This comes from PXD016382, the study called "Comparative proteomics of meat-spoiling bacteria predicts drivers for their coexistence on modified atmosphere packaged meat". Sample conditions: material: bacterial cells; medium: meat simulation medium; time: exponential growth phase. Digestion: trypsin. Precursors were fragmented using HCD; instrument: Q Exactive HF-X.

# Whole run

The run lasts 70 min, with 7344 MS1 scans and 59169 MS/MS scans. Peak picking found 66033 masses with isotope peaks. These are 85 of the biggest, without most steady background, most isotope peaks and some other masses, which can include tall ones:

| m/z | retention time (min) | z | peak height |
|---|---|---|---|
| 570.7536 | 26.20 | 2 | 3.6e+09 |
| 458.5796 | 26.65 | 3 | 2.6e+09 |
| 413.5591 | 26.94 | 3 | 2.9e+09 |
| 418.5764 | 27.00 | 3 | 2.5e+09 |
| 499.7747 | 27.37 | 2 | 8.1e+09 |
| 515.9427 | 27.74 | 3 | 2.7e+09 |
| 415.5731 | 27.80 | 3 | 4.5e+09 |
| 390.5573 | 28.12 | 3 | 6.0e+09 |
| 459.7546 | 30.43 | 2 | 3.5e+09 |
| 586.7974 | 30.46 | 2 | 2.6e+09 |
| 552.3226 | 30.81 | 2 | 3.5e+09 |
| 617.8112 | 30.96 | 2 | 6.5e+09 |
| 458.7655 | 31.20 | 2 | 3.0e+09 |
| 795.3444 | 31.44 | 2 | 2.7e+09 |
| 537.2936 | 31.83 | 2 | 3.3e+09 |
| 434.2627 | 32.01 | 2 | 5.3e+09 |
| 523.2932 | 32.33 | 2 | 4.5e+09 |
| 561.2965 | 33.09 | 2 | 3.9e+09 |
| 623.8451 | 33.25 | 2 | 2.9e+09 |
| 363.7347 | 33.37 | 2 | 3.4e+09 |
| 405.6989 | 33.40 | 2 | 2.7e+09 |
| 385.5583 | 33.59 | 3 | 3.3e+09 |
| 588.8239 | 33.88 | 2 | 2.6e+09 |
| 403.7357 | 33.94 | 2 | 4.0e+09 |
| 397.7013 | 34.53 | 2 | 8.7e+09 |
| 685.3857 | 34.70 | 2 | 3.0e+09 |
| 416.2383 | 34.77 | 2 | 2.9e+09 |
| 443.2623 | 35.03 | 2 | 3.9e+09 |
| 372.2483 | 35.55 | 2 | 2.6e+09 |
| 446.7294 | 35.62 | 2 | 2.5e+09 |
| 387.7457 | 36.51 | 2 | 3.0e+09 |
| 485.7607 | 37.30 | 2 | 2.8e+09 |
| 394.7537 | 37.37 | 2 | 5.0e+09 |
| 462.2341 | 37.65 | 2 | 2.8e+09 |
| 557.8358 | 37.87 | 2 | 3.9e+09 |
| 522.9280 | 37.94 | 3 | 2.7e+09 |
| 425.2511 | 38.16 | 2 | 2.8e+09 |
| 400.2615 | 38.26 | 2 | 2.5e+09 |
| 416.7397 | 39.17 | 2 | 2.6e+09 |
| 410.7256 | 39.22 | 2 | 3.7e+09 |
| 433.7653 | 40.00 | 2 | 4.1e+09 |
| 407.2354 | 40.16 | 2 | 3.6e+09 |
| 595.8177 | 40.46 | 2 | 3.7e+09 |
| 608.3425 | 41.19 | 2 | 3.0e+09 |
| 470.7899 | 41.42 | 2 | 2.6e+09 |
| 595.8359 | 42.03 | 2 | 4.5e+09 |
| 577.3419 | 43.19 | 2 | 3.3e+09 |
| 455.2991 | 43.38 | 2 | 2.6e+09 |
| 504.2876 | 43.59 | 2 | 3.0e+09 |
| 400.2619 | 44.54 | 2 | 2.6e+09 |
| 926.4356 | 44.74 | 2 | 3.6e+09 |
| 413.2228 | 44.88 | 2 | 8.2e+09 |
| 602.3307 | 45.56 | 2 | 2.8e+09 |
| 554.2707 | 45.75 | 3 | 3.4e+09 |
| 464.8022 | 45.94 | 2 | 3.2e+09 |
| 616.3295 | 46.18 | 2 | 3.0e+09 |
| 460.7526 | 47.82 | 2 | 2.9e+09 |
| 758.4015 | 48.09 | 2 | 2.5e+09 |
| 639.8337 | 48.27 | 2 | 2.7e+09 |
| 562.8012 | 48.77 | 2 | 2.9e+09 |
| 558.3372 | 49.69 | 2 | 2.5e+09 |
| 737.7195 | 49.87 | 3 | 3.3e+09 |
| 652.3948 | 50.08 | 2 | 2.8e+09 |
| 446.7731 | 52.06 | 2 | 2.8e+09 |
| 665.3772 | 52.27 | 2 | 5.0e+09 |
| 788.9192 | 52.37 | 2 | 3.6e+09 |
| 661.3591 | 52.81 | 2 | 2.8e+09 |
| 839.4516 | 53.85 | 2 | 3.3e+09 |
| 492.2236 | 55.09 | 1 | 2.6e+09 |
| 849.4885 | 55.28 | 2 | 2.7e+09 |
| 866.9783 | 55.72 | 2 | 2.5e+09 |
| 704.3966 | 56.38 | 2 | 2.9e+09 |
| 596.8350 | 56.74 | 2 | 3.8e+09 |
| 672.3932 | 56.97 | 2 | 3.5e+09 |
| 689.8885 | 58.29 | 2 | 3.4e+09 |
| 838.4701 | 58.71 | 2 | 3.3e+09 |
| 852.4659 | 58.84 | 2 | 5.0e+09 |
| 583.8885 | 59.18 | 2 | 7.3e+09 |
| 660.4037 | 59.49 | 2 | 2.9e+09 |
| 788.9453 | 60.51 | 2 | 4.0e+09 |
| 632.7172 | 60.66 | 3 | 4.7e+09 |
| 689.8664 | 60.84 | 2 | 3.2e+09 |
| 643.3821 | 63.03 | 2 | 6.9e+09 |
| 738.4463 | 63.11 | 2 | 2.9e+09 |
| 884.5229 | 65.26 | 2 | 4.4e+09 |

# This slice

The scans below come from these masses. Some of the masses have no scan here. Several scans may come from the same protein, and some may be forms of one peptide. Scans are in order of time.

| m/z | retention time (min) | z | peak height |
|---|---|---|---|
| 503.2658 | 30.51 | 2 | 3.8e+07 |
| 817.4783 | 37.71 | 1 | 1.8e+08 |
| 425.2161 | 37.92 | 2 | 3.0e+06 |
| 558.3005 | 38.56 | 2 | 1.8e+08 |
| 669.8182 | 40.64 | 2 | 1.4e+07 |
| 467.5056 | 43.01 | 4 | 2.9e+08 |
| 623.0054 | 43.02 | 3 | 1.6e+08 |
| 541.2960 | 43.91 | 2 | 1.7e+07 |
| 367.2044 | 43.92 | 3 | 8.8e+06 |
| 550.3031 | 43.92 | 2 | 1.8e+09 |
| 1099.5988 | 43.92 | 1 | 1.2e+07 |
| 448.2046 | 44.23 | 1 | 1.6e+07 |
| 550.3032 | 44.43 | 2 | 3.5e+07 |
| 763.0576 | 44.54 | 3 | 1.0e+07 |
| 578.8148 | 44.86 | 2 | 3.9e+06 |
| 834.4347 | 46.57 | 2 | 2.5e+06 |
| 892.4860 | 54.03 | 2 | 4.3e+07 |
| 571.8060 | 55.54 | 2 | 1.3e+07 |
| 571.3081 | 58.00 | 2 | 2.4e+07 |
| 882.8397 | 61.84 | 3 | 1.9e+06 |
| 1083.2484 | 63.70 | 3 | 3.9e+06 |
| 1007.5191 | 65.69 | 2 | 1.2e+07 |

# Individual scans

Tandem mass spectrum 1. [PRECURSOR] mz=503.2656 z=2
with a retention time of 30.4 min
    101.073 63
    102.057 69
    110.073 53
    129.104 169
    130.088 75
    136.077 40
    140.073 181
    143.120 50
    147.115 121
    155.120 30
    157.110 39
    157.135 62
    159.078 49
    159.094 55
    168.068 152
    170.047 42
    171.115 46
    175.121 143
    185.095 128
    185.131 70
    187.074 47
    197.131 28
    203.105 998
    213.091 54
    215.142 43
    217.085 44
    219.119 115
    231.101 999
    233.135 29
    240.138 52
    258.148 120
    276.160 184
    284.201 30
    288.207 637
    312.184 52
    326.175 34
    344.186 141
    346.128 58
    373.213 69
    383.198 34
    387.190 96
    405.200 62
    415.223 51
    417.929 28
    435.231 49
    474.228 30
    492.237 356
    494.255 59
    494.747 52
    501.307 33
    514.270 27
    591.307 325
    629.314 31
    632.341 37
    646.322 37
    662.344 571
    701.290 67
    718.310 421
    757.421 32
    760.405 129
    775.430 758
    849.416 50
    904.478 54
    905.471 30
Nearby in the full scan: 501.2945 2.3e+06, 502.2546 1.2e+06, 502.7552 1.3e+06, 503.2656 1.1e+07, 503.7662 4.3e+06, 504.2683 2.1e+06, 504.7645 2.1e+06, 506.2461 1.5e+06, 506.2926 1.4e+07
ID: TELAVSEEK
Confidence: 0.99
Protein: Chromosome partition protein Smc (smc, A0A1D2JXC4)
Peak identities:
    101.073 63 <none>
    102.057 69 <imm. E>
    110.073 53 <none>
    129.104 169 <y1-H2O>
    130.088 75 <y1-NH3>
    136.077 40 <none>
    140.073 181 <none>
    143.120 50 <int AV-CO>
    147.115 121 <y1>
    155.120 30 <none>
    157.110 39 <none>
    157.135 62 <int LA-CO>
    159.078 49 <none>
    159.094 55 <none>
    168.068 152 <none>
    170.047 42 <none>
    171.115 46 <int AV>
    175.121 143 <none>
    185.095 128 <none>
    185.131 70 <int LA>
    187.074 47 <none>
    197.131 28 <none>
    203.105 998 <a2>
    213.091 54 <b2-H2O>
    215.142 43 <none>
    217.085 44 <int SE>
    219.119 115 <none>
    231.101 999 <b2>
    233.135 29 <none>
    240.138 52 <none>
    258.148 120 <y2-H2O>
    276.160 184 <y2>
    284.201 30 <int LAV>
    288.207 637 <none>
    312.184 52 <none>
    326.175 34 <b3-H2O>
    344.186 141 <b3>
    346.128 58 <int SEE>
    373.213 69 <none>
    383.198 34 <none>
    387.190 96 <y3-H2O>
    405.200 62 <y3>
    415.223 51 <b4>
    417.929 28 <none>
    435.231 49 <none>
    474.228 30 <y4-H2O>
    492.237 356 <y4>
    494.255 59 <parent-H2O++>
    494.747 52 <parent-NH3++>
    501.307 33 <none>
    514.270 27 <none>
    591.307 325 <y5>
    629.314 31 <none>
    632.341 37 <none>
    646.322 37 <none>
    662.344 571 <y6>
    701.290 67 <none>
    718.310 421 <none>
    757.421 32 <y7-H2O>
    760.405 129 <none>
    775.430 758 <y7>
    849.416 50 <none>
    904.478 54 <y8>
    905.471 30 <none>

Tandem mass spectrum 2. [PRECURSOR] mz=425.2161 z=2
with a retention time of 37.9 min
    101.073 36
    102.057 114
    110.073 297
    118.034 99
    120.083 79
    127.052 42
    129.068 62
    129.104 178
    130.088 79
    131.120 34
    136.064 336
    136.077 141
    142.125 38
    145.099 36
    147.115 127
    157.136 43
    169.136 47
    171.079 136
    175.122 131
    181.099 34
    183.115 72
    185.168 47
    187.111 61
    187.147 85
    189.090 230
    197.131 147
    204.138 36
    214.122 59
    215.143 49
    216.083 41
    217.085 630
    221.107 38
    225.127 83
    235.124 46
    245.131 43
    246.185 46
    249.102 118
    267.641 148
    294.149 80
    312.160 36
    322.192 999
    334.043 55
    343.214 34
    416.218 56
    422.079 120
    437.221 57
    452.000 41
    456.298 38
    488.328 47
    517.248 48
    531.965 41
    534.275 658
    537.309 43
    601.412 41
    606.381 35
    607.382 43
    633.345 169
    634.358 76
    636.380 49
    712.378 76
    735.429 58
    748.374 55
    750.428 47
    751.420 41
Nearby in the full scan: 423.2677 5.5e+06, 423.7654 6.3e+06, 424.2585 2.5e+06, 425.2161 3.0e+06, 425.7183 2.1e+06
ID: TDVPDFR
Confidence: 0.99
Protein: Large ribosomal subunit protein bL19 (rplS, A0A1D2L9U0)
Peak identities:
    101.073 36 <none>
    102.057 114 <none>
    110.073 297 <none>
    118.034 99 <none>
    120.083 79 <imm. F>
    127.052 42 <none>
    129.068 62 <none>
    129.104 178 <none>
    130.088 79 <none>
    131.120 34 <none>
    136.064 336 <none>
    136.077 141 <none>
    142.125 38 <none>
    145.099 36 <none>
    147.115 127 <none>
    157.136 43 <none>
    169.136 47 <int VP-CO>
    171.079 136 <none>
    175.122 131 <y1>
    181.099 34 <none>
    183.115 72 <none>
    185.168 47 <none>
    187.111 61 <none>
    187.147 85 <none>
    189.090 230 <a2>
    197.131 147 <int VP>
    204.138 36 <none>
    214.122 59 <none>
    215.143 49 <none>
    216.083 41 <none>
    217.085 630 <b2>
    221.107 38 <none>
    225.127 83 <none>
    235.124 46 <none>
    245.131 43 <none>
    246.185 46 <none>
    249.102 118 <none>
    267.641 148 <y4++>
    294.149 80 <none>
    312.160 36 <int DVP>
    322.192 999 <y2>
    334.043 55 <none>
    343.214 34 <none>
    416.218 56 <none>
    422.079 120 <none>
    437.221 57 <y3>
    452.000 41 <none>
    456.298 38 <none>
    488.328 47 <none>
    517.248 48 <y4-NH3>
    531.965 41 <none>
    534.275 658 <y4>
    537.309 43 <none>
    601.412 41 <none>
    606.381 35 <none>
    607.382 43 <none>
    633.345 169 <y5>
    634.358 76 <none>
    636.380 49 <none>
    712.378 76 <none>
    735.429 58 <none>
    748.374 55 <y6>
    750.428 47 <none>
    751.420 41 <none>

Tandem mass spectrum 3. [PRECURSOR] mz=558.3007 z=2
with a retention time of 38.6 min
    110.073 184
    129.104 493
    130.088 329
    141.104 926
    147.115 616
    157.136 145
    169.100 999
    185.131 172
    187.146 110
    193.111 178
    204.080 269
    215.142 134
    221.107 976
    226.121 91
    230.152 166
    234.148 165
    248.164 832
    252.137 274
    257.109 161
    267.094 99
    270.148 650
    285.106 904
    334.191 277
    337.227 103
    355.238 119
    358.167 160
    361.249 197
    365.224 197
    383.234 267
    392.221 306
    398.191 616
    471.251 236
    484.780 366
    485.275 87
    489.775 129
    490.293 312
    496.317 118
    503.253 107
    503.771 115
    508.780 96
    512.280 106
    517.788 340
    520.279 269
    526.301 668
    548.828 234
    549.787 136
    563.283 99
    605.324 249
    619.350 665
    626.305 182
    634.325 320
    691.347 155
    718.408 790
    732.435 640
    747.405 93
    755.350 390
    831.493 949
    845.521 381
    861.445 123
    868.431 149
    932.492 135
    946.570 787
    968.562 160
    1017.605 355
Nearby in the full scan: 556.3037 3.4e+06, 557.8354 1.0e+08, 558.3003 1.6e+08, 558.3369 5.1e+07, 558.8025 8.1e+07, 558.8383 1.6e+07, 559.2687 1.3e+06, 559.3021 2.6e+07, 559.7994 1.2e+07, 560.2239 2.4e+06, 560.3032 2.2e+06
ID: M[Oxidation]HILDEITK
Confidence: 0.99
Protein: Large ribosomal subunit protein bL19 (rplS, A0A1D2L9U0)
Peak identities:
    110.073 184 <imm. H>
    129.104 493 <y1-H2O>
    130.088 329 <y1-NH3>
    141.104 926 <none>
    147.115 616 <y1>
    157.136 145 <none>
    169.100 999 <none>
    185.131 172 <none>
    187.146 110 <none>
    193.111 178 <none>
    204.080 269 <none>
    215.142 134 <none>
    221.107 976 <b2-CH4SO>
    226.121 91 <none>
    230.152 166 <y2-H2O>
    234.148 165 <none>
    248.164 832 <y2>
    252.137 274 <none>
    257.109 161 <a2>
    267.094 99 <b2-H2O>
    270.148 650 <none>
    285.106 904 <b2>
    334.191 277 <b3-CH4SO>
    337.227 103 <none>
    355.238 119 <none>
    358.167 160 <int LDE>
    361.249 197 <y3>
    365.224 197 <none>
    383.234 267 <none>
    392.221 306 <none>
    398.191 616 <b3>
    471.251 236 <int ILDE>
    484.780 366 <y8++>
    485.275 87 <none>
    489.775 129 <none>
    490.293 312 <y4>
    496.317 118 <none>
    503.253 107 <none>
    503.771 115 <none>
    508.780 96 <none>
    512.280 106 <none>
    517.788 340 <none>
    520.279 269 <none>
    526.301 668 <parent-CH4SO++>
    548.828 234 <none>
    549.787 136 <parent-NH3++>
    563.283 99 <none>
    605.324 249 <y5>
    619.350 665 <none>
    626.305 182 <b5>
    634.325 320 <none>
    691.347 155 <b6-CH4SO>
    718.408 790 <y6>
    732.435 640 <none>
    747.405 93 <none>
    755.350 390 <b6>
    831.493 949 <y7>
    845.521 381 <none>
    861.445 123 <none>
    868.431 149 <b7>
    932.492 135 <none>
    946.570 787 <none>
    968.562 160 <y8>
    1017.605 355 <none>
Likely also present: ALANIAESATR (2+, m/z 558.81): b2 185.131, y5 563.283, y6 634.325, y7 747.405, y9 932.492

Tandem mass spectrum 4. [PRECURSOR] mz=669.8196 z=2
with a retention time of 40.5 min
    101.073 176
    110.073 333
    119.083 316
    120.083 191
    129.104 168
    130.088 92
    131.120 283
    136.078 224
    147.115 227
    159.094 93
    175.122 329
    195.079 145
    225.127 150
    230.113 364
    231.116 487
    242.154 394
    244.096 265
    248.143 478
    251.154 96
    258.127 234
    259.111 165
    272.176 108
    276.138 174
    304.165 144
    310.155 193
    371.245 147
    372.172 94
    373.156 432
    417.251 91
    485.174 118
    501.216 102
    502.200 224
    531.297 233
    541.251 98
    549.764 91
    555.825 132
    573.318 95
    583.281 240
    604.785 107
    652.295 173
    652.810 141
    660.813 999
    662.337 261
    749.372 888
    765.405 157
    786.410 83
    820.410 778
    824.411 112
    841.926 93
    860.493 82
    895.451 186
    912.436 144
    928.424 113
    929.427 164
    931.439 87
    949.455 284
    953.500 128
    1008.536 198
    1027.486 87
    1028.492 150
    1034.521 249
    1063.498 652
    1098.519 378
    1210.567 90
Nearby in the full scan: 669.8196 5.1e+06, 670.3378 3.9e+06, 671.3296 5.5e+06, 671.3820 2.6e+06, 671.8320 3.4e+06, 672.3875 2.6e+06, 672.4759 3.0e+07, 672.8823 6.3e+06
ID: QFNEASMNLER
Confidence: 0.99
Protein: Chromosome partition protein Smc (smc, A0A1D2JXC4)
Peak identities:
    101.073 176 <a1>
    110.073 333 <none>
    119.083 316 <none>
    120.083 191 <imm. F>
    129.104 168 <none>
    130.088 92 <none>
    131.120 283 <none>
    136.078 224 <none>
    147.115 227 <none>
    159.094 93 <none>
    175.122 329 <y1>
    195.079 145 <none>
    225.127 150 <none>
    230.113 364 <none>
    231.116 487 <none>
    242.154 394 <none>
    244.096 265 <int NE>
    248.143 478 <a2>
    251.154 96 <none>
    258.127 234 <b2-H2O>
    259.111 165 <b2-NH3>
    272.176 108 <none>
    276.138 174 <b2>
    304.165 144 <y2>
    310.155 193 <none>
    371.245 147 <none>
    372.172 94 <b3-H2O>
    373.156 432 <b3-NH3>
    417.251 91 <y3>
    485.174 118 <none>
    501.216 102 <b4-H2O>
    502.200 224 <b4-NH3>
    531.297 233 <y4>
    541.251 98 <none>
    549.764 91 <none>
    555.825 132 <none>
    573.318 95 <none>
    583.281 240 <none>
    604.785 107 <none>
    652.295 173 <none>
    652.810 141 <none>
    660.813 999 <parent-H2O++>
    662.337 261 <y5>
    749.372 888 <y6>
    765.405 157 <none>
    786.410 83 <none>
    820.410 778 <y7>
    824.411 112 <none>
    841.926 93 <none>
    860.493 82 <none>
    895.451 186 <none>
    912.436 144 <none>
    928.424 113 <none>
    929.427 164 <none>
    931.439 87 <y8-H2O>
    949.455 284 <y8>
    953.500 128 <none>
    1008.536 198 <none>
    1027.486 87 <none>
    1028.492 150 <none>
    1034.521 249 <none>
    1063.498 652 <y9>
    1098.519 378 <none>
    1210.567 90 <y10>

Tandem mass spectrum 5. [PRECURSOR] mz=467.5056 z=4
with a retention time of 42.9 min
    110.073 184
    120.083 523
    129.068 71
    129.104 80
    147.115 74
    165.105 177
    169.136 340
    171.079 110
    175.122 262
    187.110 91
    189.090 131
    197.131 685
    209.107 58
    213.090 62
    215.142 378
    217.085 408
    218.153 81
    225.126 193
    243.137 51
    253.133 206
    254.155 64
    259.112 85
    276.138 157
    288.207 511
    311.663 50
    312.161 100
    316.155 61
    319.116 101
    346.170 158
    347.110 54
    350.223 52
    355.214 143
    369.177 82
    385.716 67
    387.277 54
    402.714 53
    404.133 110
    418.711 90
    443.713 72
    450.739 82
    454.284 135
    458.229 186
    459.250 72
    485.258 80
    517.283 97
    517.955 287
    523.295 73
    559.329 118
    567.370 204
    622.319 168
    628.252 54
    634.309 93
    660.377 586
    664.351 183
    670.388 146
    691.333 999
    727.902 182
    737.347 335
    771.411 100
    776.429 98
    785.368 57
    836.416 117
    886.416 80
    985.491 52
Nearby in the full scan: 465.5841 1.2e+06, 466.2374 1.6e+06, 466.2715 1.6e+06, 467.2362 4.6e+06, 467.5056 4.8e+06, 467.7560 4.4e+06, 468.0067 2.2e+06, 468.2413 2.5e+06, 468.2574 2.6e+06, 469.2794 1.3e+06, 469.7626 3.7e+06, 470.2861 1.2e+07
ID: TDVPDFRPGDTVIVHAK
Confidence: 0.99
Protein: Large ribosomal subunit protein bL19 (rplS, A0A1D2L9U0)
Peak identities:
    110.073 184 <imm. H>
    120.083 523 <imm. F>
    129.068 71 <none>
    129.104 80 <y1-H2O>
    147.115 74 <y1>
    165.105 177 <none>
    169.136 340 <none>
    171.079 110 <none>
    175.122 262 <none>
    187.110 91 <none>
    189.090 131 <a2>
    197.131 685 <none>
    209.107 58 <none>
    213.090 62 <none>
    215.142 378 <none>
    217.085 408 <b2>
    218.153 81 <y2>
    225.126 193 <none>
    243.137 51 <none>
    253.133 206 <none>
    254.155 64 <none>
    259.112 85 <none>
    276.138 157 <none>
    288.207 511 <none>
    311.663 50 <none>
    312.161 100 <int DVP>
    316.155 61 <b3>
    319.116 101 <none>
    346.170 158 <none>
    347.110 54 <none>
    350.223 52 <int IVH>
    355.214 143 <y3>
    369.177 82 <none>
    385.716 67 <none>
    387.277 54 <none>
    402.714 53 <none>
    404.133 110 <none>
    418.711 90 <none>
    443.713 72 <none>
    450.739 82 <none>
    454.284 135 <y4>
    458.229 186 <none>
    459.250 72 <none>
    485.258 80 <none>
    517.283 97 <none>
    517.955 287 <y14+++>
    523.295 73 <none>
    559.329 118 <none>
    567.370 204 <y5>
    622.319 168 <none>
    628.252 54 <none>
    634.309 93 <none>
    660.377 586 <none>
    664.351 183 <none>
    670.388 146 <y12++>
    691.333 999 <none>
    727.902 182 <y13++>
    737.347 335 <none>
    771.411 100 <none>
    776.429 98 <y14++>
    785.368 57 <none>
    836.416 117 <none>
    886.416 80 <none>
    985.491 52 <b9>

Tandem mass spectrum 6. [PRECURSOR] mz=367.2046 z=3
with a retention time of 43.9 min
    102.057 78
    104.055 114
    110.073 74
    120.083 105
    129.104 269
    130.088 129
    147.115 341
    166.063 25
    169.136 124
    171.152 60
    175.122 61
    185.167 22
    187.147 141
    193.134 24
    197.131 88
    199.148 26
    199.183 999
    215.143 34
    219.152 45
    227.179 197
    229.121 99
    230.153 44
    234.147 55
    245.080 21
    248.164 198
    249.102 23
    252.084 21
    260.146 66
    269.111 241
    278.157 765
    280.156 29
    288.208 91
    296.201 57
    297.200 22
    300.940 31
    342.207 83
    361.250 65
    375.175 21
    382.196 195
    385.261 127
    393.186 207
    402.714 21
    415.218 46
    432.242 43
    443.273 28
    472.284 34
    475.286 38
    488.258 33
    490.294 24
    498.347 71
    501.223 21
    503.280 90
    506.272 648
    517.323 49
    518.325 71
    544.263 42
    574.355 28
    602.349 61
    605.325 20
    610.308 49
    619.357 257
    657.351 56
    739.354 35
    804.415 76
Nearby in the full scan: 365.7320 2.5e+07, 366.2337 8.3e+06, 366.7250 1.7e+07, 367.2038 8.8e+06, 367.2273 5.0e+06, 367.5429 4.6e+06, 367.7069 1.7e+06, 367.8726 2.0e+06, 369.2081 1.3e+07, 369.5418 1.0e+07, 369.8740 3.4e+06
Against scan 3, this peptide measures about 15.99 Da lighter. Recurring here: scan 3's y1, y2, y3, y4 and y5. Shifted by that mass: that scan's b2 to 269.111, b3 to 382.196, b5 to 610.308, b6 to 739.354.
ID: MHILDEITK
Confidence: 0.99
Protein: Large ribosomal subunit protein bL19 (rplS, A0A1D2L9U0)
Peak identities:
    102.057 78 <imm. E>
    104.055 114 <imm. M>
    110.073 74 <imm. H>
    120.083 105 <none>
    129.104 269 <y1-H2O>
    130.088 129 <y1-NH3>
    147.115 341 <y1>
    166.063 25 <none>
    169.136 124 <none>
    171.152 60 <none>
    175.122 61 <none>
    185.167 22 <none>
    187.147 141 <none>
    193.134 24 <none>
    197.131 88 <none>
    199.148 26 <none>
    199.183 999 <none>
    215.143 34 <none>
    219.152 45 <none>
    227.179 197 <none>
    229.121 99 <none>
    230.153 44 <y2-H2O>
    234.147 55 <none>
    245.080 21 <none>
    248.164 198 <y2>
    249.102 23 <none>
    252.084 21 <none>
    260.146 66 <none>
    269.111 241 <b2>
    278.157 765 <none>
    280.156 29 <none>
    288.208 91 <none>
    296.201 57 <none>
    297.200 22 <none>
    300.940 31 <none>
    342.207 83 <int ILD>
    361.250 65 <y3>
    375.175 21 <none>
    382.196 195 <b3>
    385.261 127 <none>
    393.186 207 <none>
    402.714 21 <none>
    415.218 46 <none>
    432.242 43 <none>
    443.273 28 <none>
    472.284 34 <y4-H2O>
    475.286 38 <none>
    488.258 33 <none>
    490.294 24 <y4>
    498.347 71 <none>
    501.223 21 <none>
    503.280 90 <none>
    506.272 648 <none>
    517.323 49 <none>
    518.325 71 <none>
    544.263 42 <none>
    574.355 28 <none>
    602.349 61 <none>
    605.325 20 <y5>
    610.308 49 <b5>
    619.357 257 <none>
    657.351 56 <none>
    739.354 35 <b6>
    804.415 76 <none>

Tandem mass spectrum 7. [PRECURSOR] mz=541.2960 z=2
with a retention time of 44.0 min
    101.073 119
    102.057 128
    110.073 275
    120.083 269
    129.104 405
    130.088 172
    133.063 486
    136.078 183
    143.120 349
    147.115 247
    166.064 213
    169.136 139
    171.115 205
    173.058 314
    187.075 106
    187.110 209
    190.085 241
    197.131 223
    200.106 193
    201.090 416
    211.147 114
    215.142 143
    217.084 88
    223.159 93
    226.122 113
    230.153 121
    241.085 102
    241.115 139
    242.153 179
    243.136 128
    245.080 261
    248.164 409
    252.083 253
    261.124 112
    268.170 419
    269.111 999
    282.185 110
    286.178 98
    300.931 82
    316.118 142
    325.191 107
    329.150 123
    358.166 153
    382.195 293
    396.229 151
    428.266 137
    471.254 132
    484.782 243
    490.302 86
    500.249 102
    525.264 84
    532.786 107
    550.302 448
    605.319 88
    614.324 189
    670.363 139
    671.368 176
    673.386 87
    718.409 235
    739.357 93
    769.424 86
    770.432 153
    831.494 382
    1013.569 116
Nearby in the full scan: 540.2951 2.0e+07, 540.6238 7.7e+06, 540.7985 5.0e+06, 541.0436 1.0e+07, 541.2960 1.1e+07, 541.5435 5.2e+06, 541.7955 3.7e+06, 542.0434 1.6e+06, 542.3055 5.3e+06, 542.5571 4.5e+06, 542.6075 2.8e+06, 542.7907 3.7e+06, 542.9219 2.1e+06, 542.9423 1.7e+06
ID: no peptide assigned

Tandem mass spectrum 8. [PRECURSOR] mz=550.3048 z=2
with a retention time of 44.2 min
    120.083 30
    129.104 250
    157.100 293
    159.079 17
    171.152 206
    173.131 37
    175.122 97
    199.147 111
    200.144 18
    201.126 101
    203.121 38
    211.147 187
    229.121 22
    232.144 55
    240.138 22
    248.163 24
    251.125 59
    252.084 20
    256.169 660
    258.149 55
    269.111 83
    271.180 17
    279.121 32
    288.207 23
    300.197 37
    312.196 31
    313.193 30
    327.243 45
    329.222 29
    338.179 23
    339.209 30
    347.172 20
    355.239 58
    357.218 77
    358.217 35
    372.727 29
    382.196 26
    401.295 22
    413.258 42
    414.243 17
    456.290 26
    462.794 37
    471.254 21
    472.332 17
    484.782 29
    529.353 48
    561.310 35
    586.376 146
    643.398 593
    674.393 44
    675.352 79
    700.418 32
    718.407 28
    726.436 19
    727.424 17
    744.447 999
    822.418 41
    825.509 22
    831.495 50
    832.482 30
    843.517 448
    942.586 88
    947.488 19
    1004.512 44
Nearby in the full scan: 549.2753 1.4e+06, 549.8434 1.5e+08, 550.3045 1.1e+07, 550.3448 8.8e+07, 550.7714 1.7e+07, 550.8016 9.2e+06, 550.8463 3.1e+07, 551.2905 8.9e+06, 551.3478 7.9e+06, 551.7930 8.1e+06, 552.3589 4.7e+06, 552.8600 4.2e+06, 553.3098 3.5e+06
The same neutral mass as scan 6, in a different charge state and at about the same time. Shared peaks include scan 6's b2, b3 and y2.
ID: MHILDEITK
Confidence: 0.90
Protein: Large ribosomal subunit protein bL19 (rplS, A0A1D2L9U0)
Peak identities:
    120.083 30 <none>
    129.104 250 <y1-H2O>
    157.100 293 <none>
    159.079 17 <none>
    171.152 206 <none>
    173.131 37 <none>
    175.122 97 <none>
    199.147 111 <none>
    200.144 18 <none>
    201.126 101 <none>
    203.121 38 <none>
    211.147 187 <none>
    229.121 22 <none>
    232.144 55 <none>
    240.138 22 <none>
    248.163 24 <y2>
    251.125 59 <none>
    252.084 20 <none>
    256.169 660 <none>
    258.149 55 <none>
    269.111 83 <b2>
    271.180 17 <none>
    279.121 32 <none>
    288.207 23 <none>
    300.197 37 <none>
    312.196 31 <none>
    313.193 30 <none>
    327.243 45 <none>
    329.222 29 <none>
    338.179 23 <none>
    339.209 30 <none>
    347.172 20 <none>
    355.239 58 <none>
    357.218 77 <none>
    358.217 35 <none>
    372.727 29 <none>
    382.196 26 <b3>
    401.295 22 <none>
    413.258 42 <none>
    414.243 17 <none>
    456.290 26 <none>
    462.794 37 <none>
    471.254 21 <none>
    472.332 17 <none>
    484.782 29 <y8++>
    529.353 48 <none>
    561.310 35 <none>
    586.376 146 <none>
    643.398 593 <none>
    674.393 44 <none>
    675.352 79 <none>
    700.418 32 <none>
    718.407 28 <y6>
    726.436 19 <none>
    727.424 17 <none>
    744.447 999 <none>
    822.418 41 <none>
    825.509 22 <none>
    831.495 50 <y7>
    832.482 30 <none>
    843.517 448 <none>
    942.586 88 <none>
    947.488 19 <none>
    1004.512 44 <none>
Likely also present: GVVVTGGGALLR (2+, m/z 549.84): b2 157.100, y1 175.122, b3 256.169, y2 288.207, b4 355.239, y3 401.295, b5 456.290, y4 472.332, y5 529.353, y6 586.376, y7 643.398, y8 744.447, y9 843.517, y10 942.586

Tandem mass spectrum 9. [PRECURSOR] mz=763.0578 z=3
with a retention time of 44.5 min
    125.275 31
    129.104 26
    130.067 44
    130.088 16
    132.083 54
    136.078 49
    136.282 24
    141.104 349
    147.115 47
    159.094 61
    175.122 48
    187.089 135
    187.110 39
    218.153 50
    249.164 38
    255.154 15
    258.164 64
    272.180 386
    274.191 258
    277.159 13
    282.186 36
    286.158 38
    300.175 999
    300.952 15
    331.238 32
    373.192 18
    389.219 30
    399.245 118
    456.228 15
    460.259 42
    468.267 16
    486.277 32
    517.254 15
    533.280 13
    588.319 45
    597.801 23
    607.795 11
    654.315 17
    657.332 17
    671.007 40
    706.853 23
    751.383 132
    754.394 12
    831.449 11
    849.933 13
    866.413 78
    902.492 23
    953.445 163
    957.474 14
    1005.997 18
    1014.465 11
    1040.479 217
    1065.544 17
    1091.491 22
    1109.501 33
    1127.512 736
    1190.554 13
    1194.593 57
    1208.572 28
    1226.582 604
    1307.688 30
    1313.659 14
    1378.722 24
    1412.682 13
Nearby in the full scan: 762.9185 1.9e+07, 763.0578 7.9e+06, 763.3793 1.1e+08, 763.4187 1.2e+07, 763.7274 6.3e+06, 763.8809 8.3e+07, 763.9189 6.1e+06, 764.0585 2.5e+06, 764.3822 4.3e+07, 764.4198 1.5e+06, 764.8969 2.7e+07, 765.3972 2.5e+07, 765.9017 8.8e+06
ID: YLPSQTNAVVSITQMHGGNNR
Confidence: 0.90
Protein: Amidohydrolase (CNY62_06760, A0A1D2LSW8)
Peak identities:
    125.275 31 <none>
    129.104 26 <none>
    130.067 44 <none>
    130.088 16 <none>
    132.083 54 <none>
    136.078 49 <imm. Y>
    136.282 24 <none>
    141.104 349 <none>
    147.115 47 <none>
    159.094 61 <none>
    175.122 48 <y1>
    187.089 135 <none>
    187.110 39 <none>
    218.153 50 <none>
    249.164 38 <a2>
    255.154 15 <none>
    258.164 64 <none>
    272.180 386 <none>
    274.191 258 <none>
    277.159 13 <b2>
    282.186 36 <none>
    286.158 38 <none>
    300.175 999 <none>
    300.952 15 <none>
    331.238 32 <none>
    373.192 18 <none>
    389.219 30 <none>
    399.245 118 <none>
    456.228 15 <none>
    460.259 42 <none>
    468.267 16 <none>
    486.277 32 <none>
    517.254 15 <y5>
    533.280 13 <none>
    588.319 45 <none>
    597.801 23 <none>
    607.795 11 <y11++>
    654.315 17 <y6>
    657.332 17 <y12++>
    671.007 40 <y19+++>
    706.853 23 <y13++>
    751.383 132 <none>
    754.394 12 <none>
    831.449 11 <none>
    849.933 13 <y16++>
    866.413 78 <none>
    902.492 23 <none>
    953.445 163 <none>
    957.474 14 <y18++>
    1005.997 18 <y19++>
    1014.465 11 <y9>
    1040.479 217 <none>
    1065.544 17 <none>
    1091.491 22 <none>
    1109.501 33 <none>
    1127.512 736 <none>
    1190.554 13 <none>
    1194.593 57 <none>
    1208.572 28 <none>
    1226.582 604 <none>
    1307.688 30 <none>
    1313.659 14 <y12>
    1378.722 24 <none>
    1412.682 13 <none>
Likely also present: LWVSSSDYQADVR (2+, m/z 763.38): y2 274.191, b2 300.175, y3 389.219, b3 399.245, y4 460.259, b4 486.277, y5 588.319, y6 751.383, y7 866.413, y8 953.445, y9 1040.479, y10 1127.512, y11 1226.582

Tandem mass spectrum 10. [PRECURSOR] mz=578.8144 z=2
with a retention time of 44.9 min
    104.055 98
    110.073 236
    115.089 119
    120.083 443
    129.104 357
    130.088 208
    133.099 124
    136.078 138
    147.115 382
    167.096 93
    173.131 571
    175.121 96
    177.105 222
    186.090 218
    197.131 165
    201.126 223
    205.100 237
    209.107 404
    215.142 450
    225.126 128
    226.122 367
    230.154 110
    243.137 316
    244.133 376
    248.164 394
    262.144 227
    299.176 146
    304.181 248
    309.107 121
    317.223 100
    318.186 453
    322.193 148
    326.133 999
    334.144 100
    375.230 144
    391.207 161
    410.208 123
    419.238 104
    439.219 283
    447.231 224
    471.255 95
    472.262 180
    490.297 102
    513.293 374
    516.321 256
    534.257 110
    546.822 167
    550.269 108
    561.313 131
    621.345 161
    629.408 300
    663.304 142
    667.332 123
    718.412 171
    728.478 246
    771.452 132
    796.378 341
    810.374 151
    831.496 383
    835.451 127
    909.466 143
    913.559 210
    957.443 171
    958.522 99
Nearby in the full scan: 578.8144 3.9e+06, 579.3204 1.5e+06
Compared with scan 8, the neutral mass is about 57.02 Da heavier. Recurring here: scan 8's y2, y6 and y7. Moved by the same mass, divided by the ion's charge: scan 8's b2 to 326.133, b3 to 439.219, y8++ to 513.293.
ID: MH[Carbamidomethyl]ILDEITK
Confidence: 0.75
Protein: Large ribosomal subunit protein bL19 (rplS, A0A1D2L9U0), if the peptide is right
Peak identities:
    104.055 98 <imm. M>
    110.073 236 <imm. H>
    115.089 119 <none>
    120.083 443 <none>
    129.104 357 <y1-H2O>
    130.088 208 <y1-NH3>
    133.099 124 <none>
    136.078 138 <none>
    147.115 382 <y1>
    167.096 93 <none>
    173.131 571 <none>
    175.121 96 <none>
    177.105 222 <none>
    186.090 218 <none>
    197.131 165 <none>
    201.126 223 <none>
    205.100 237 <none>
    209.107 404 <none>
    215.142 450 <none>
    225.126 128 <none>
    226.122 367 <none>
    230.154 110 <y2-H2O>
    243.137 316 <none>
    244.133 376 <none>
    248.164 394 <y2>
    262.144 227 <none>
    299.176 146 <none>
    304.181 248 <none>
    309.107 121 <none>
    317.223 100 <none>
    318.186 453 <none>
    322.193 148 <none>
    326.133 999 <b2>
    334.144 100 <none>
    375.230 144 <none>
    391.207 161 <none>
    410.208 123 <none>
    419.238 104 <none>
    439.219 283 <b3>
    447.231 224 <none>
    471.255 95 <int ILDE>
    472.262 180 <none>
    490.297 102 <y4>
    513.293 374 <y8++>
    516.321 256 <none>
    534.257 110 <none>
    546.822 167 <none>
    550.269 108 <none>
    561.313 131 <none>
    621.345 161 <none>
    629.408 300 <none>
    663.304 142 <none>
    667.332 123 <b5>
    718.412 171 <y6>
    728.478 246 <none>
    771.452 132 <none>
    796.378 341 <b6>
    810.374 151 <none>
    831.496 383 <y7>
    835.451 127 <none>
    909.466 143 <b7>
    913.559 210 <none>
    957.443 171 <none>
    958.522 99 <none>

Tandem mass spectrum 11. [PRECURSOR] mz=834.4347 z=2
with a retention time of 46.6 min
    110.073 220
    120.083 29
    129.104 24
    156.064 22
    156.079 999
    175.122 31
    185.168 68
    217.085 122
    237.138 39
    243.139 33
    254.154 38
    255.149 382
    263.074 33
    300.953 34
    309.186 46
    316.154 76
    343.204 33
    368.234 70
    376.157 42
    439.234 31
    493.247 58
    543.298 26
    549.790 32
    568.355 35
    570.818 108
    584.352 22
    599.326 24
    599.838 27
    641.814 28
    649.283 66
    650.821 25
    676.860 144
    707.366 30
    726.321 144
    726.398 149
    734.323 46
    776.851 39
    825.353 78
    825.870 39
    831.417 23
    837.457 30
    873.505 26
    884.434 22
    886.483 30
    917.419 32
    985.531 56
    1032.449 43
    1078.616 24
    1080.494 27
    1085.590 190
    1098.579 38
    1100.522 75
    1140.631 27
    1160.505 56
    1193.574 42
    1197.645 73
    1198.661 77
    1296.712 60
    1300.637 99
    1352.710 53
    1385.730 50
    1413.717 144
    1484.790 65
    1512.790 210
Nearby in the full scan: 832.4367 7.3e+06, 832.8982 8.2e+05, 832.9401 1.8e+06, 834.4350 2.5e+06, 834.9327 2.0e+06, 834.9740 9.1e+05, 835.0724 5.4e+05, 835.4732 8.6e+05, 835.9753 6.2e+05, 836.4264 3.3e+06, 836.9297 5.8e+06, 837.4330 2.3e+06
Compared with scan 5, this peptide measures about 199.14 Da lighter. Recurring here: scan 5's b2 and b3. Moved by the same mass, divided by the ion's charge: that scan's y3 to 156.079 (y1 here), y4 to 255.149 (y2 here), y5 to 368.234 (y3 here), y12++ to 570.818 (y10++ here), y14++ to 676.860 (y12++ here).
ID: TDVPDFRPGDTVIVH
Confidence: 0.99
Protein: Large ribosomal subunit protein bL19 (rplS, A0A1D2L9U0)
Peak identities:
    110.073 220 <imm. H>
    120.083 29 <imm. F>
    129.104 24 <none>
    156.064 22 <none>
    156.079 999 <y1>
    175.122 31 <none>
    185.168 68 <none>
    217.085 122 <b2>
    237.138 39 <y2-H2O>
    243.139 33 <none>
    254.154 38 <none>
    255.149 382 <y2>
    263.074 33 <none>
    300.953 34 <none>
    309.186 46 <none>
    316.154 76 <b3>
    343.204 33 <none>
    368.234 70 <y3>
    376.157 42 <none>
    439.234 31 <none>
    493.247 58 <b9++>
    543.298 26 <none>
    549.790 32 <none>
    568.355 35 <y5>
    570.818 108 <y10++>
    584.352 22 <none>
    599.326 24 <none>
    599.838 27 <none>
    641.814 28 <b12-H2O++>
    649.283 66 <none>
    650.821 25 <b12++>
    676.860 144 <y12++>
    707.366 30 <b13++>
    726.321 144 <none>
    726.398 149 <y13++>
    734.323 46 <none>
    776.851 39 <none>
    825.353 78 <none>
    825.870 39 <none>
    831.417 23 <b7>
    837.457 30 <y8>
    873.505 26 <none>
    884.434 22 <none>
    886.483 30 <none>
    917.419 32 <none>
    985.531 56 <none>
    1032.449 43 <none>
    1078.616 24 <none>
    1080.494 27 <none>
    1085.590 190 <none>
    1098.579 38 <none>
    1100.522 75 <b10>
    1140.631 27 <y10>
    1160.505 56 <none>
    1193.574 42 <none>
    1197.645 73 <none>
    1198.661 77 <none>
    1296.712 60 <none>
    1300.637 99 <b12>
    1352.710 53 <y12>
    1385.730 50 <a13>
    1413.717 144 <b13>
    1484.790 65 <a14>
    1512.790 210 <b14>

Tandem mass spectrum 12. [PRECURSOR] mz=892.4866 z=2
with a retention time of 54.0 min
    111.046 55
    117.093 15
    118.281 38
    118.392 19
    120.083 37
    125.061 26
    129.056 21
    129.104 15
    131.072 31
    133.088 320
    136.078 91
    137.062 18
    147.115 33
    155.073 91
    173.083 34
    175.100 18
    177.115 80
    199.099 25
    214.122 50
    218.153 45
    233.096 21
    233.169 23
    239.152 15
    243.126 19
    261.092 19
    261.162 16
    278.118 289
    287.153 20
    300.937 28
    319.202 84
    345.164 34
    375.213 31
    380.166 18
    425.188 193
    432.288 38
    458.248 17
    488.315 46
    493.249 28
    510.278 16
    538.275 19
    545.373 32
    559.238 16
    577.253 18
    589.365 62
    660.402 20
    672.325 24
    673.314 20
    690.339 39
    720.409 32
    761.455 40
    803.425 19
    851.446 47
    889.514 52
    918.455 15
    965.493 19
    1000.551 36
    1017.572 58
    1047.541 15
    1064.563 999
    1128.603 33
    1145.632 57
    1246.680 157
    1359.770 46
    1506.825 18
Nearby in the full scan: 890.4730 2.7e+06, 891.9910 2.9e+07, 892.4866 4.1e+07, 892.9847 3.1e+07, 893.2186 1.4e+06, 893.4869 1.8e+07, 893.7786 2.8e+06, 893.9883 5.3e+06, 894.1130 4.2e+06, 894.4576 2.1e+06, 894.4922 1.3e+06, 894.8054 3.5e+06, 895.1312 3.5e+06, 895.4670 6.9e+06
ID: YNFLTQQQTDLLTAK
Confidence: 0.90
Protein: Chromosome partition protein Smc (smc, A0A1D2JXC4)
Peak identities:
    111.046 55 <none>
    117.093 15 <none>
    118.281 38 <none>
    118.392 19 <none>
    120.083 37 <imm. F>
    125.061 26 <none>
    129.056 21 <none>
    129.104 15 <y1-H2O>
    131.072 31 <none>
    133.088 320 <none>
    136.078 91 <imm. Y>
    137.062 18 <none>
    147.115 33 <y1>
    155.073 91 <none>
    173.083 34 <none>
    175.100 18 <none>
    177.115 80 <none>
    199.099 25 <none>
    214.122 50 <none>
    218.153 45 <y2>
    233.096 21 <none>
    233.169 23 <none>
    239.152 15 <none>
    243.126 19 <none>
    261.092 19 <b2-NH3>
    261.162 16 <none>
    278.118 289 <b2>
    287.153 20 <none>
    300.937 28 <none>
    319.202 84 <y3>
    345.164 34 <none>
    375.213 31 <none>
    380.166 18 <none>
    425.188 193 <b3>
    432.288 38 <y4>
    458.248 17 <none>
    488.315 46 <none>
    493.249 28 <none>
    510.278 16 <a4>
    538.275 19 <b4>
    545.373 32 <y5>
    559.238 16 <none>
    577.253 18 <none>
    589.365 62 <none>
    660.402 20 <y6>
    672.325 24 <none>
    673.314 20 <none>
    690.339 39 <none>
    720.409 32 <none>
    761.455 40 <y7>
    803.425 19 <none>
    851.446 47 <none>
    889.514 52 <y8>
    918.455 15 <none>
    965.493 19 <none>
    1000.551 36 <y9-NH3>
    1017.572 58 <y9>
    1047.541 15 <none>
    1064.563 999 <none>
    1128.603 33 <y10-NH3>
    1145.632 57 <y10>
    1246.680 157 <y11>
    1359.770 46 <y12>
    1506.825 18 <y13>

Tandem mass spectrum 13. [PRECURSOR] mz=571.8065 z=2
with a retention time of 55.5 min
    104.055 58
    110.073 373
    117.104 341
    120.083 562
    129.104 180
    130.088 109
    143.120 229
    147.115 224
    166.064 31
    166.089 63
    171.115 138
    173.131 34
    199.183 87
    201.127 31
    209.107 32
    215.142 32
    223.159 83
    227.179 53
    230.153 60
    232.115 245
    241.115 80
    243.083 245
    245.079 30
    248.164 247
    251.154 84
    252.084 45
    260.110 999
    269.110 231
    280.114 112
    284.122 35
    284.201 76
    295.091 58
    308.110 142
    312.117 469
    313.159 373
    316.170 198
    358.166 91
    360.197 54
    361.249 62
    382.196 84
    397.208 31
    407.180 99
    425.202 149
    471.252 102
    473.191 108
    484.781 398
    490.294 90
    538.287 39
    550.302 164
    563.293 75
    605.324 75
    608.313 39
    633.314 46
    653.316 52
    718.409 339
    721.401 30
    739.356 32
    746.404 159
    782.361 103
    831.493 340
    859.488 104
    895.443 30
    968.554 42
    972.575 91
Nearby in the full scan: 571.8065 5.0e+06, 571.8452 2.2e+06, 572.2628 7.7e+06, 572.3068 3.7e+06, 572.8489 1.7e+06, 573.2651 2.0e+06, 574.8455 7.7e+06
Relative to scan 8, the neutral mass is about 43.00 Da heavier. Shared peaks include scan 8's y2, y6, y7 and y8++. Moved by the same mass: scan 8's b2 to 312.117, b3 to 425.202.
ID: [Carbamyl]-MHILDEITK
Confidence: 0.85
Protein: Large ribosomal subunit protein bL19 (rplS, A0A1D2L9U0)
Peak identities:
    104.055 58 <imm. M>
    110.073 373 <imm. H>
    117.104 341 <none>
    120.083 562 <none>
    129.104 180 <y1-H2O>
    130.088 109 <y1-NH3>
    143.120 229 <none>
    147.115 224 <y1>
    166.064 31 <none>
    166.089 63 <none>
    171.115 138 <none>
    173.131 34 <none>
    199.183 87 <none>
    201.127 31 <none>
    209.107 32 <none>
    215.142 32 <none>
    223.159 83 <none>
    227.179 53 <none>
    230.153 60 <y2-H2O>
    232.115 245 <none>
    241.115 80 <none>
    243.083 245 <none>
    245.079 30 <none>
    248.164 247 <y2>
    251.154 84 <none>
    252.084 45 <none>
    260.110 999 <none>
    269.110 231 <none>
    280.114 112 <none>
    284.122 35 <a2>
    284.201 76 <none>
    295.091 58 <none>
    308.110 142 <none>
    312.117 469 <b2>
    313.159 373 <none>
    316.170 198 <none>
    358.166 91 <int LDE>
    360.197 54 <none>
    361.249 62 <y3>
    382.196 84 <none>
    397.208 31 <a3>
    407.180 99 <none>
    425.202 149 <b3>
    471.252 102 <int ILDE>
    473.191 108 <none>
    484.781 398 <y8++>
    490.294 90 <y4>
    538.287 39 <b4>
    550.302 164 <none>
    563.293 75 <parent-NH3++>
    605.324 75 <y5>
    608.313 39 <none>
    633.314 46 <none>
    653.316 52 <b5>
    718.409 339 <y6>
    721.401 30 <none>
    739.356 32 <none>
    746.404 159 <none>
    782.361 103 <b6>
    831.493 340 <y7>
    859.488 104 <none>
    895.443 30 <b7>
    968.554 42 <y8>
    972.575 91 <none>

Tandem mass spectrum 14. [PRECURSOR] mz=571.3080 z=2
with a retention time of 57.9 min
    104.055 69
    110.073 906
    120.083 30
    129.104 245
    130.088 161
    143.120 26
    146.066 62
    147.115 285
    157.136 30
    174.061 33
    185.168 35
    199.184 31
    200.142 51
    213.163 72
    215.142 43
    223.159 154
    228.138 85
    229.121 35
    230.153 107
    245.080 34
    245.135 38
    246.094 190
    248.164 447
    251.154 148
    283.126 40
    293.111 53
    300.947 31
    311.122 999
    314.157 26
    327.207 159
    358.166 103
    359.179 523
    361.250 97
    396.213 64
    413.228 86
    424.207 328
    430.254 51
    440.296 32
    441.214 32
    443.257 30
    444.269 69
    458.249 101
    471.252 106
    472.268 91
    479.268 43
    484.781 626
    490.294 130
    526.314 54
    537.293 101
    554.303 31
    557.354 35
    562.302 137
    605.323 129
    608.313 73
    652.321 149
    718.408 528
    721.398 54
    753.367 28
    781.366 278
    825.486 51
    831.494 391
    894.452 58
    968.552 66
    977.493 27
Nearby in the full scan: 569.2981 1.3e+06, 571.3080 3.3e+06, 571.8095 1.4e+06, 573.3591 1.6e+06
Relative to scan 8, the neutral mass is about 42.01 Da heavier. Recurring here: that scan's y2, y6, y7 and y8++. Shifted by that mass: scan 8's b2 to 311.122, b3 to 424.207.
ID: [Acetyl]-MHILDEITK
Confidence: 0.99
Protein: Large ribosomal subunit protein bL19 (rplS, A0A1D2L9U0)
Peak identities:
    104.055 69 <imm. M>
    110.073 906 <imm. H>
    120.083 30 <none>
    129.104 245 <y1-H2O>
    130.088 161 <y1-NH3>
    143.120 26 <none>
    146.066 62 <a1>
    147.115 285 <y1>
    157.136 30 <none>
    174.061 33 <b1>
    185.168 35 <none>
    199.184 31 <none>
    200.142 51 <none>
    213.163 72 <none>
    215.142 43 <int IT>
    223.159 154 <int HI-CO>
    228.138 85 <none>
    229.121 35 <int LD>
    230.153 107 <y2-H2O>
    245.080 34 <int DE>
    245.135 38 <none>
    246.094 190 <none>
    248.164 447 <y2>
    251.154 148 <int HI>
    283.126 40 <a2>
    293.111 53 <b2-H2O>
    300.947 31 <none>
    311.122 999 <b2>
    314.157 26 <none>
    327.207 159 <none>
    358.166 103 <int LDE>
    359.179 523 <none>
    361.250 97 <y3>
    396.213 64 <a3>
    413.228 86 <none>
    424.207 328 <b3>
    430.254 51 <none>
    440.296 32 <none>
    441.214 32 <none>
    443.257 30 <none>
    444.269 69 <none>
    458.249 101 <none>
    471.252 106 <int ILDE>
    472.268 91 <none>
    479.268 43 <int HILD>
    484.781 626 <y8++>
    490.294 130 <y4>
    526.314 54 <none>
    537.293 101 <b4>
    554.303 31 <none>
    557.354 35 <none>
    562.302 137 <parent-H2O++>
    605.323 129 <y5>
    608.313 73 <none>
    652.321 149 <b5>
    718.408 528 <y6>
    721.398 54 <none>
    753.367 28 <a6>
    781.366 278 <b6>
    825.486 51 <none>
    831.494 391 <y7>
    894.452 58 <b7>
    968.552 66 <y8>
    977.493 27 <b8-H2O>

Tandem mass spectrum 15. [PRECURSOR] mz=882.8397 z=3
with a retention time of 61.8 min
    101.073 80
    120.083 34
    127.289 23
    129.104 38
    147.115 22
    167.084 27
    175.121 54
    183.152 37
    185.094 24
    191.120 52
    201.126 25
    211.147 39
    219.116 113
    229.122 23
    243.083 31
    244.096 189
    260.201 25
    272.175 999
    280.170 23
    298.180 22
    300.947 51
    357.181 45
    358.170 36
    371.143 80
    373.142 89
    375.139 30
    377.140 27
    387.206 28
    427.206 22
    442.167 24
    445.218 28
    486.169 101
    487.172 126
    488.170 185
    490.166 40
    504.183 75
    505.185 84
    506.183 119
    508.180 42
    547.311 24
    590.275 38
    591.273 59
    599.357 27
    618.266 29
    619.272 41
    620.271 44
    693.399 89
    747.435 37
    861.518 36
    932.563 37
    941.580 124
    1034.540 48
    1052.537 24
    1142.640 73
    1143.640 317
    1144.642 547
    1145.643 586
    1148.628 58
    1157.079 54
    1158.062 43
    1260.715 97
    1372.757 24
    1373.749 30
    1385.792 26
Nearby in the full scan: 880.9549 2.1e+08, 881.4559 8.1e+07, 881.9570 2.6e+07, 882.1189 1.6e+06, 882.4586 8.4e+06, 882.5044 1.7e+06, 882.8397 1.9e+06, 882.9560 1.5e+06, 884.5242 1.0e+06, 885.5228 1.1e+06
ID: EQLIAHNIDILPLSM[Oxidation]PTGIIAEIK with an M+1 precursor
Confidence: 0.30
Protein: Amidohydrolase (CNY62_06760, A0A1D2LSW8), if the peptide is right
Peak identities:
    101.073 80 <imm. Q>
    120.083 34 <none>
    127.289 23 <none>
    129.104 38 <y1-H2O>
    147.115 22 <y1>
    167.084 27 <none>
    175.121 54 <none>
    183.152 37 <none>
    185.094 24 <none>
    191.120 52 <none>
    201.126 25 <none>
    211.147 39 <none>
    219.116 113 <none>
    229.122 23 <none>
    243.083 31 <none>
    244.096 189 <none>
    260.201 25 <y2>
    272.175 999 <none>
    280.170 23 <none>
    298.180 22 <none>
    300.947 51 <none>
    357.181 45 <none>
    358.170 36 <none>
    371.143 80 <none>
    373.142 89 <none>
    375.139 30 <none>
    377.140 27 <none>
    387.206 28 <none>
    427.206 22 <none>
    442.167 24 <none>
    445.218 28 <none>
    486.169 101 <none>
    487.172 126 <none>
    488.170 185 <none>
    490.166 40 <none>
    504.183 75 <none>
    505.185 84 <none>
    506.183 119 <none>
    508.180 42 <none>
    547.311 24 <none>
    590.275 38 <none>
    591.273 59 <none>
    599.357 27 <none>
    618.266 29 <none>
    619.272 41 <none>
    620.271 44 <none>
    693.399 89 <y13++>
    747.435 37 <none>
    861.518 36 <none>
    932.563 37 <none>
    941.580 124 <y9>
    1034.540 48 <b9>
    1052.537 24 <none>
    1142.640 73 <none>
    1143.640 317 <none>
    1144.642 547 <none>
    1145.643 586 <none>
    1148.628 58 <none>
    1157.079 54 <none>
    1158.062 43 <none>
    1260.715 97 <b11>
    1372.757 24 <none>
    1373.749 30 <none>
    1385.792 26 <y13>

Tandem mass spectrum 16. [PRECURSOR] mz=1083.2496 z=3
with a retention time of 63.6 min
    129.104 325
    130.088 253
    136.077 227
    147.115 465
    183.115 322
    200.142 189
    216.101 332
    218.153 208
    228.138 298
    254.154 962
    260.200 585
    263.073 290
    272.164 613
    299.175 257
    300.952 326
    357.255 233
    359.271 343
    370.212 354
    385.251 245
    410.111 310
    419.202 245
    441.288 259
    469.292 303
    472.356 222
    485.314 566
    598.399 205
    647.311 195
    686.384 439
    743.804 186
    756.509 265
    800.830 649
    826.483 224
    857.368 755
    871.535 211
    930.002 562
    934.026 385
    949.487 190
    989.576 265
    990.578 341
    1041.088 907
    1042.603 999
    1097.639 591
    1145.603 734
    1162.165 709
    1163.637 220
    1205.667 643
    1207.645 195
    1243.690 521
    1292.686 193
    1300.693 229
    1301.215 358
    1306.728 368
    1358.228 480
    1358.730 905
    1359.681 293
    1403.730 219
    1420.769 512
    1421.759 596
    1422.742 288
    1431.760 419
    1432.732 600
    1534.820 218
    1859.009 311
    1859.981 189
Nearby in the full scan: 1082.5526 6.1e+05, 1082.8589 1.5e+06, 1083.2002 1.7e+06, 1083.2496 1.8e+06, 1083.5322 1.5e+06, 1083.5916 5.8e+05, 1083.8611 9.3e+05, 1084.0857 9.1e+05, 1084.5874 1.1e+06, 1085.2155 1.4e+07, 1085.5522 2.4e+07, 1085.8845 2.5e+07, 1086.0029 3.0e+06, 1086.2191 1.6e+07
ID: LSALM[Oxidation]DNYELTLTDALERPALTLPIEEAK with an M+1 precursor
Confidence: 0.90
Protein: Chromosome partition protein Smc (smc, A0A1D2JXC4)
Peak identities:
    129.104 325 <y1-H2O>
    130.088 253 <y1-NH3>
    136.077 227 <imm. Y>
    147.115 465 <y1>
    183.115 322 <b2-H2O>
    200.142 189 <y2-H2O>
    216.101 332 <none>
    218.153 208 <y2>
    228.138 298 <none>
    254.154 962 <b3-H2O>
    260.200 585 <none>
    263.073 290 <none>
    272.164 613 <b3>
    299.175 257 <none>
    300.952 326 <none>
    357.255 233 <a4>
    359.271 343 <none>
    370.212 354 <none>
    385.251 245 <b4>
    410.111 310 <none>
    419.202 245 <int SALM[Oxidation]>
    441.288 259 <none>
    469.292 303 <none>
    472.356 222 <none>
    485.314 566 <none>
    598.399 205 <none>
    647.311 195 <b6>
    686.384 439 <y6>
    743.804 186 <none>
    756.509 265 <none>
    800.830 649 <none>
    826.483 224 <none>
    857.368 755 <none>
    871.535 211 <none>
    930.002 562 <none>
    934.026 385 <y17++>
    949.487 190 <none>
    989.576 265 <none>
    990.578 341 <y18++>
    1041.088 907 <y19++>
    1042.603 999 <none>
    1097.639 591 <y20++>
    1145.603 734 <none>
    1162.165 709 <y21++>
    1163.637 220 <none>
    1205.667 643 <none>
    1207.645 195 <none>
    1243.690 521 <y22++>
    1292.686 193 <none>
    1300.693 229 <y23++>
    1301.215 358 <none>
    1306.728 368 <none>
    1358.228 480 <y24++>
    1358.730 905 <y24++ M+1>
    1359.681 293 <none>
    1403.730 219 <none>
    1420.769 512 <none>
    1421.759 596 <none>
    1422.742 288 <y25-H2O++>
    1431.760 419 <y25++>
    1432.732 600 <none>
    1534.820 218 <none>
    1859.009 311 <none>
    1859.981 189 <none>

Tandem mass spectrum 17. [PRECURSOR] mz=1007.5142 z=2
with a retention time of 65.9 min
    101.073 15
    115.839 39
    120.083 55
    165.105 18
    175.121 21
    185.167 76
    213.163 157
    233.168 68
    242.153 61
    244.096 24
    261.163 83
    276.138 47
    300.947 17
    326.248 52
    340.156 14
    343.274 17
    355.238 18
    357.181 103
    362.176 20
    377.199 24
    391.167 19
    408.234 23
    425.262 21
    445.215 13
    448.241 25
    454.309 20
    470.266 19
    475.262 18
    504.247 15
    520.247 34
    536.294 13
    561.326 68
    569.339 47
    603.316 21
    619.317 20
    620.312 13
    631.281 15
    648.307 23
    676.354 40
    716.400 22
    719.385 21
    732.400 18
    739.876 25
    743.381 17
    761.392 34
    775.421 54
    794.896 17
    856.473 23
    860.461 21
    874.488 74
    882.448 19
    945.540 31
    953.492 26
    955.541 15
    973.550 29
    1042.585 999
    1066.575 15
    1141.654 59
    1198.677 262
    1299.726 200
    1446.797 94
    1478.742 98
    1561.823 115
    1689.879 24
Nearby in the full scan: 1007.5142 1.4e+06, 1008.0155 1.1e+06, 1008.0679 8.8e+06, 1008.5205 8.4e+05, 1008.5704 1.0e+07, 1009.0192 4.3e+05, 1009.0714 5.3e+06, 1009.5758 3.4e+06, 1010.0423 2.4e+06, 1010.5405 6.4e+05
ID: FIFQPGEEIAYGAAEMLK
Confidence: 0.90
Protein: Amidohydrolase (CNY62_06760, A0A1D2LSW8)
Peak identities:
    101.073 15 <imm. Q>
    115.839 39 <none>
    120.083 55 <imm. F>
    165.105 18 <none>
    175.121 21 <none>
    185.167 76 <none>
    213.163 157 <none>
    233.168 68 <a2>
    242.153 61 <none>
    244.096 24 <none>
    261.163 83 <b2>
    276.138 47 <none>
    300.947 17 <none>
    326.248 52 <none>
    340.156 14 <none>
    343.274 17 <none>
    355.238 18 <none>
    357.181 103 <none>
    362.176 20 <none>
    377.199 24 <none>
    391.167 19 <none>
    408.234 23 <b3>
    425.262 21 <none>
    445.215 13 <none>
    448.241 25 <none>
    454.309 20 <none>
    470.266 19 <none>
    475.262 18 <none>
    504.247 15 <none>
    520.247 34 <none>
    536.294 13 <b4>
    561.326 68 <none>
    569.339 47 <none>
    603.316 21 <none>
    619.317 20 <none>
    620.312 13 <none>
    631.281 15 <none>
    648.307 23 <none>
    676.354 40 <none>
    716.400 22 <none>
    719.385 21 <y7>
    732.400 18 <none>
    739.876 25 <y14++>
    743.381 17 <none>
    761.392 34 <none>
    775.421 54 <none>
    794.896 17 <y15-H2O++>
    856.473 23 <none>
    860.461 21 <none>
    874.488 74 <none>
    882.448 19 <y8>
    945.540 31 <none>
    953.492 26 <y9>
    955.541 15 <none>
    973.550 29 <none>
    1042.585 999 <none>
    1066.575 15 <y10>
    1141.654 59 <none>
    1198.677 262 <none>
    1299.726 200 <none>
    1446.797 94 <none>
    1478.742 98 <y14>
    1561.823 115 <none>
    1689.879 24 <none>
Likely also present: VILQDFTGVPAVVDLAAMR (2+, m/z 1008.07): y1 175.121, b2 213.163, b3 326.248, y3 377.199, y4 448.241, b4 454.309, y5 561.326, b5 569.339, y6 676.354, y7 775.421, y8 874.488, b9 973.550, y10 1042.585, y11 1141.654, y12 1198.677, y13 1299.726, y14 1446.797, y15 1561.823, y16 1689.879

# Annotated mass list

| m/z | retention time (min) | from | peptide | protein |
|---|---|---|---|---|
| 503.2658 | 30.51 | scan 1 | TELAVSEEK | smc |
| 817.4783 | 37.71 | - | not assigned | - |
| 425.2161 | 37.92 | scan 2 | TDVPDFR | rplS |
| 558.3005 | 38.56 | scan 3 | M[Oxidation]HILDEITK | rplS |
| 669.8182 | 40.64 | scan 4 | QFNEASMNLER | smc |
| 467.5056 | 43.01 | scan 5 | TDVPDFRPGDTVIVHAK | rplS |
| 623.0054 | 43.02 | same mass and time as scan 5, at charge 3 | TDVPDFRPGDTVIVHAK | rplS |
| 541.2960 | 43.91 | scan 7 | not assigned | - |
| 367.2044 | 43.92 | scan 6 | MHILDEITK | rplS |
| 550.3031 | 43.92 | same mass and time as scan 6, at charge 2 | MHILDEITK | rplS |
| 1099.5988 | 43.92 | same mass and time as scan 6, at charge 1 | MHILDEITK | rplS |
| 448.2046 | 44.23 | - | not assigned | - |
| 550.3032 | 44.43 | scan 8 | MHILDEITK | rplS |
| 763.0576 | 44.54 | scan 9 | YLPSQTNAVVSITQMHGGNNR | Amidohydrolase (A0A1D2LSW8) |
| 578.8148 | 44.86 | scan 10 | MH[Carbamidomethyl]ILDEITK (uncertain) | rplS, if the peptide is right |
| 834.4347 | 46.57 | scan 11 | TDVPDFRPGDTVIVH | rplS |
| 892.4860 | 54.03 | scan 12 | YNFLTQQQTDLLTAK | smc |
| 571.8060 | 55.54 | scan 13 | [Carbamyl]-MHILDEITK | rplS |
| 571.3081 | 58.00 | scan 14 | [Acetyl]-MHILDEITK | rplS |
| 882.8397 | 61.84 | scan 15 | EQLIAHNIDILPLSM[Oxidation]PTGIIAEIK with an M+1 precursor (only a guess) | Amidohydrolase (A0A1D2LSW8), if the peptide is right |
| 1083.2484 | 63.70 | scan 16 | LSALM[Oxidation]DNYELTLTDALERPALTLPIEEAK with an M+1 precursor | smc |
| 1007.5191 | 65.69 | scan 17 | FIFQPGEEIAYGAAEMLK | Amidohydrolase (A0A1D2LSW8) |

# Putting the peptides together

- Scans 1, 4, 12 and 16: 4 peptides of Chromosome partition protein Smc (smc, A0A1D2JXC4). These scans cover residues 817-825, 923-933, 942-970 and 1001-1015 of its 1187 residues.
- Scans 2, 3, 5, 6, 8, 11, 13 and 14: 4 peptides of Large ribosomal subunit protein bL19 (rplS, A0A1D2L9U0). These scans cover residues 1-9 and 14-30 of its 114 residues. Scan 10 may belong here too.
- Scans 9 and 17: 2 peptides of Amidohydrolase (CNY62_06760, A0A1D2LSW8). These scans cover residues 124-141 and 217-237 of its 380 residues. Scan 15 may belong here too.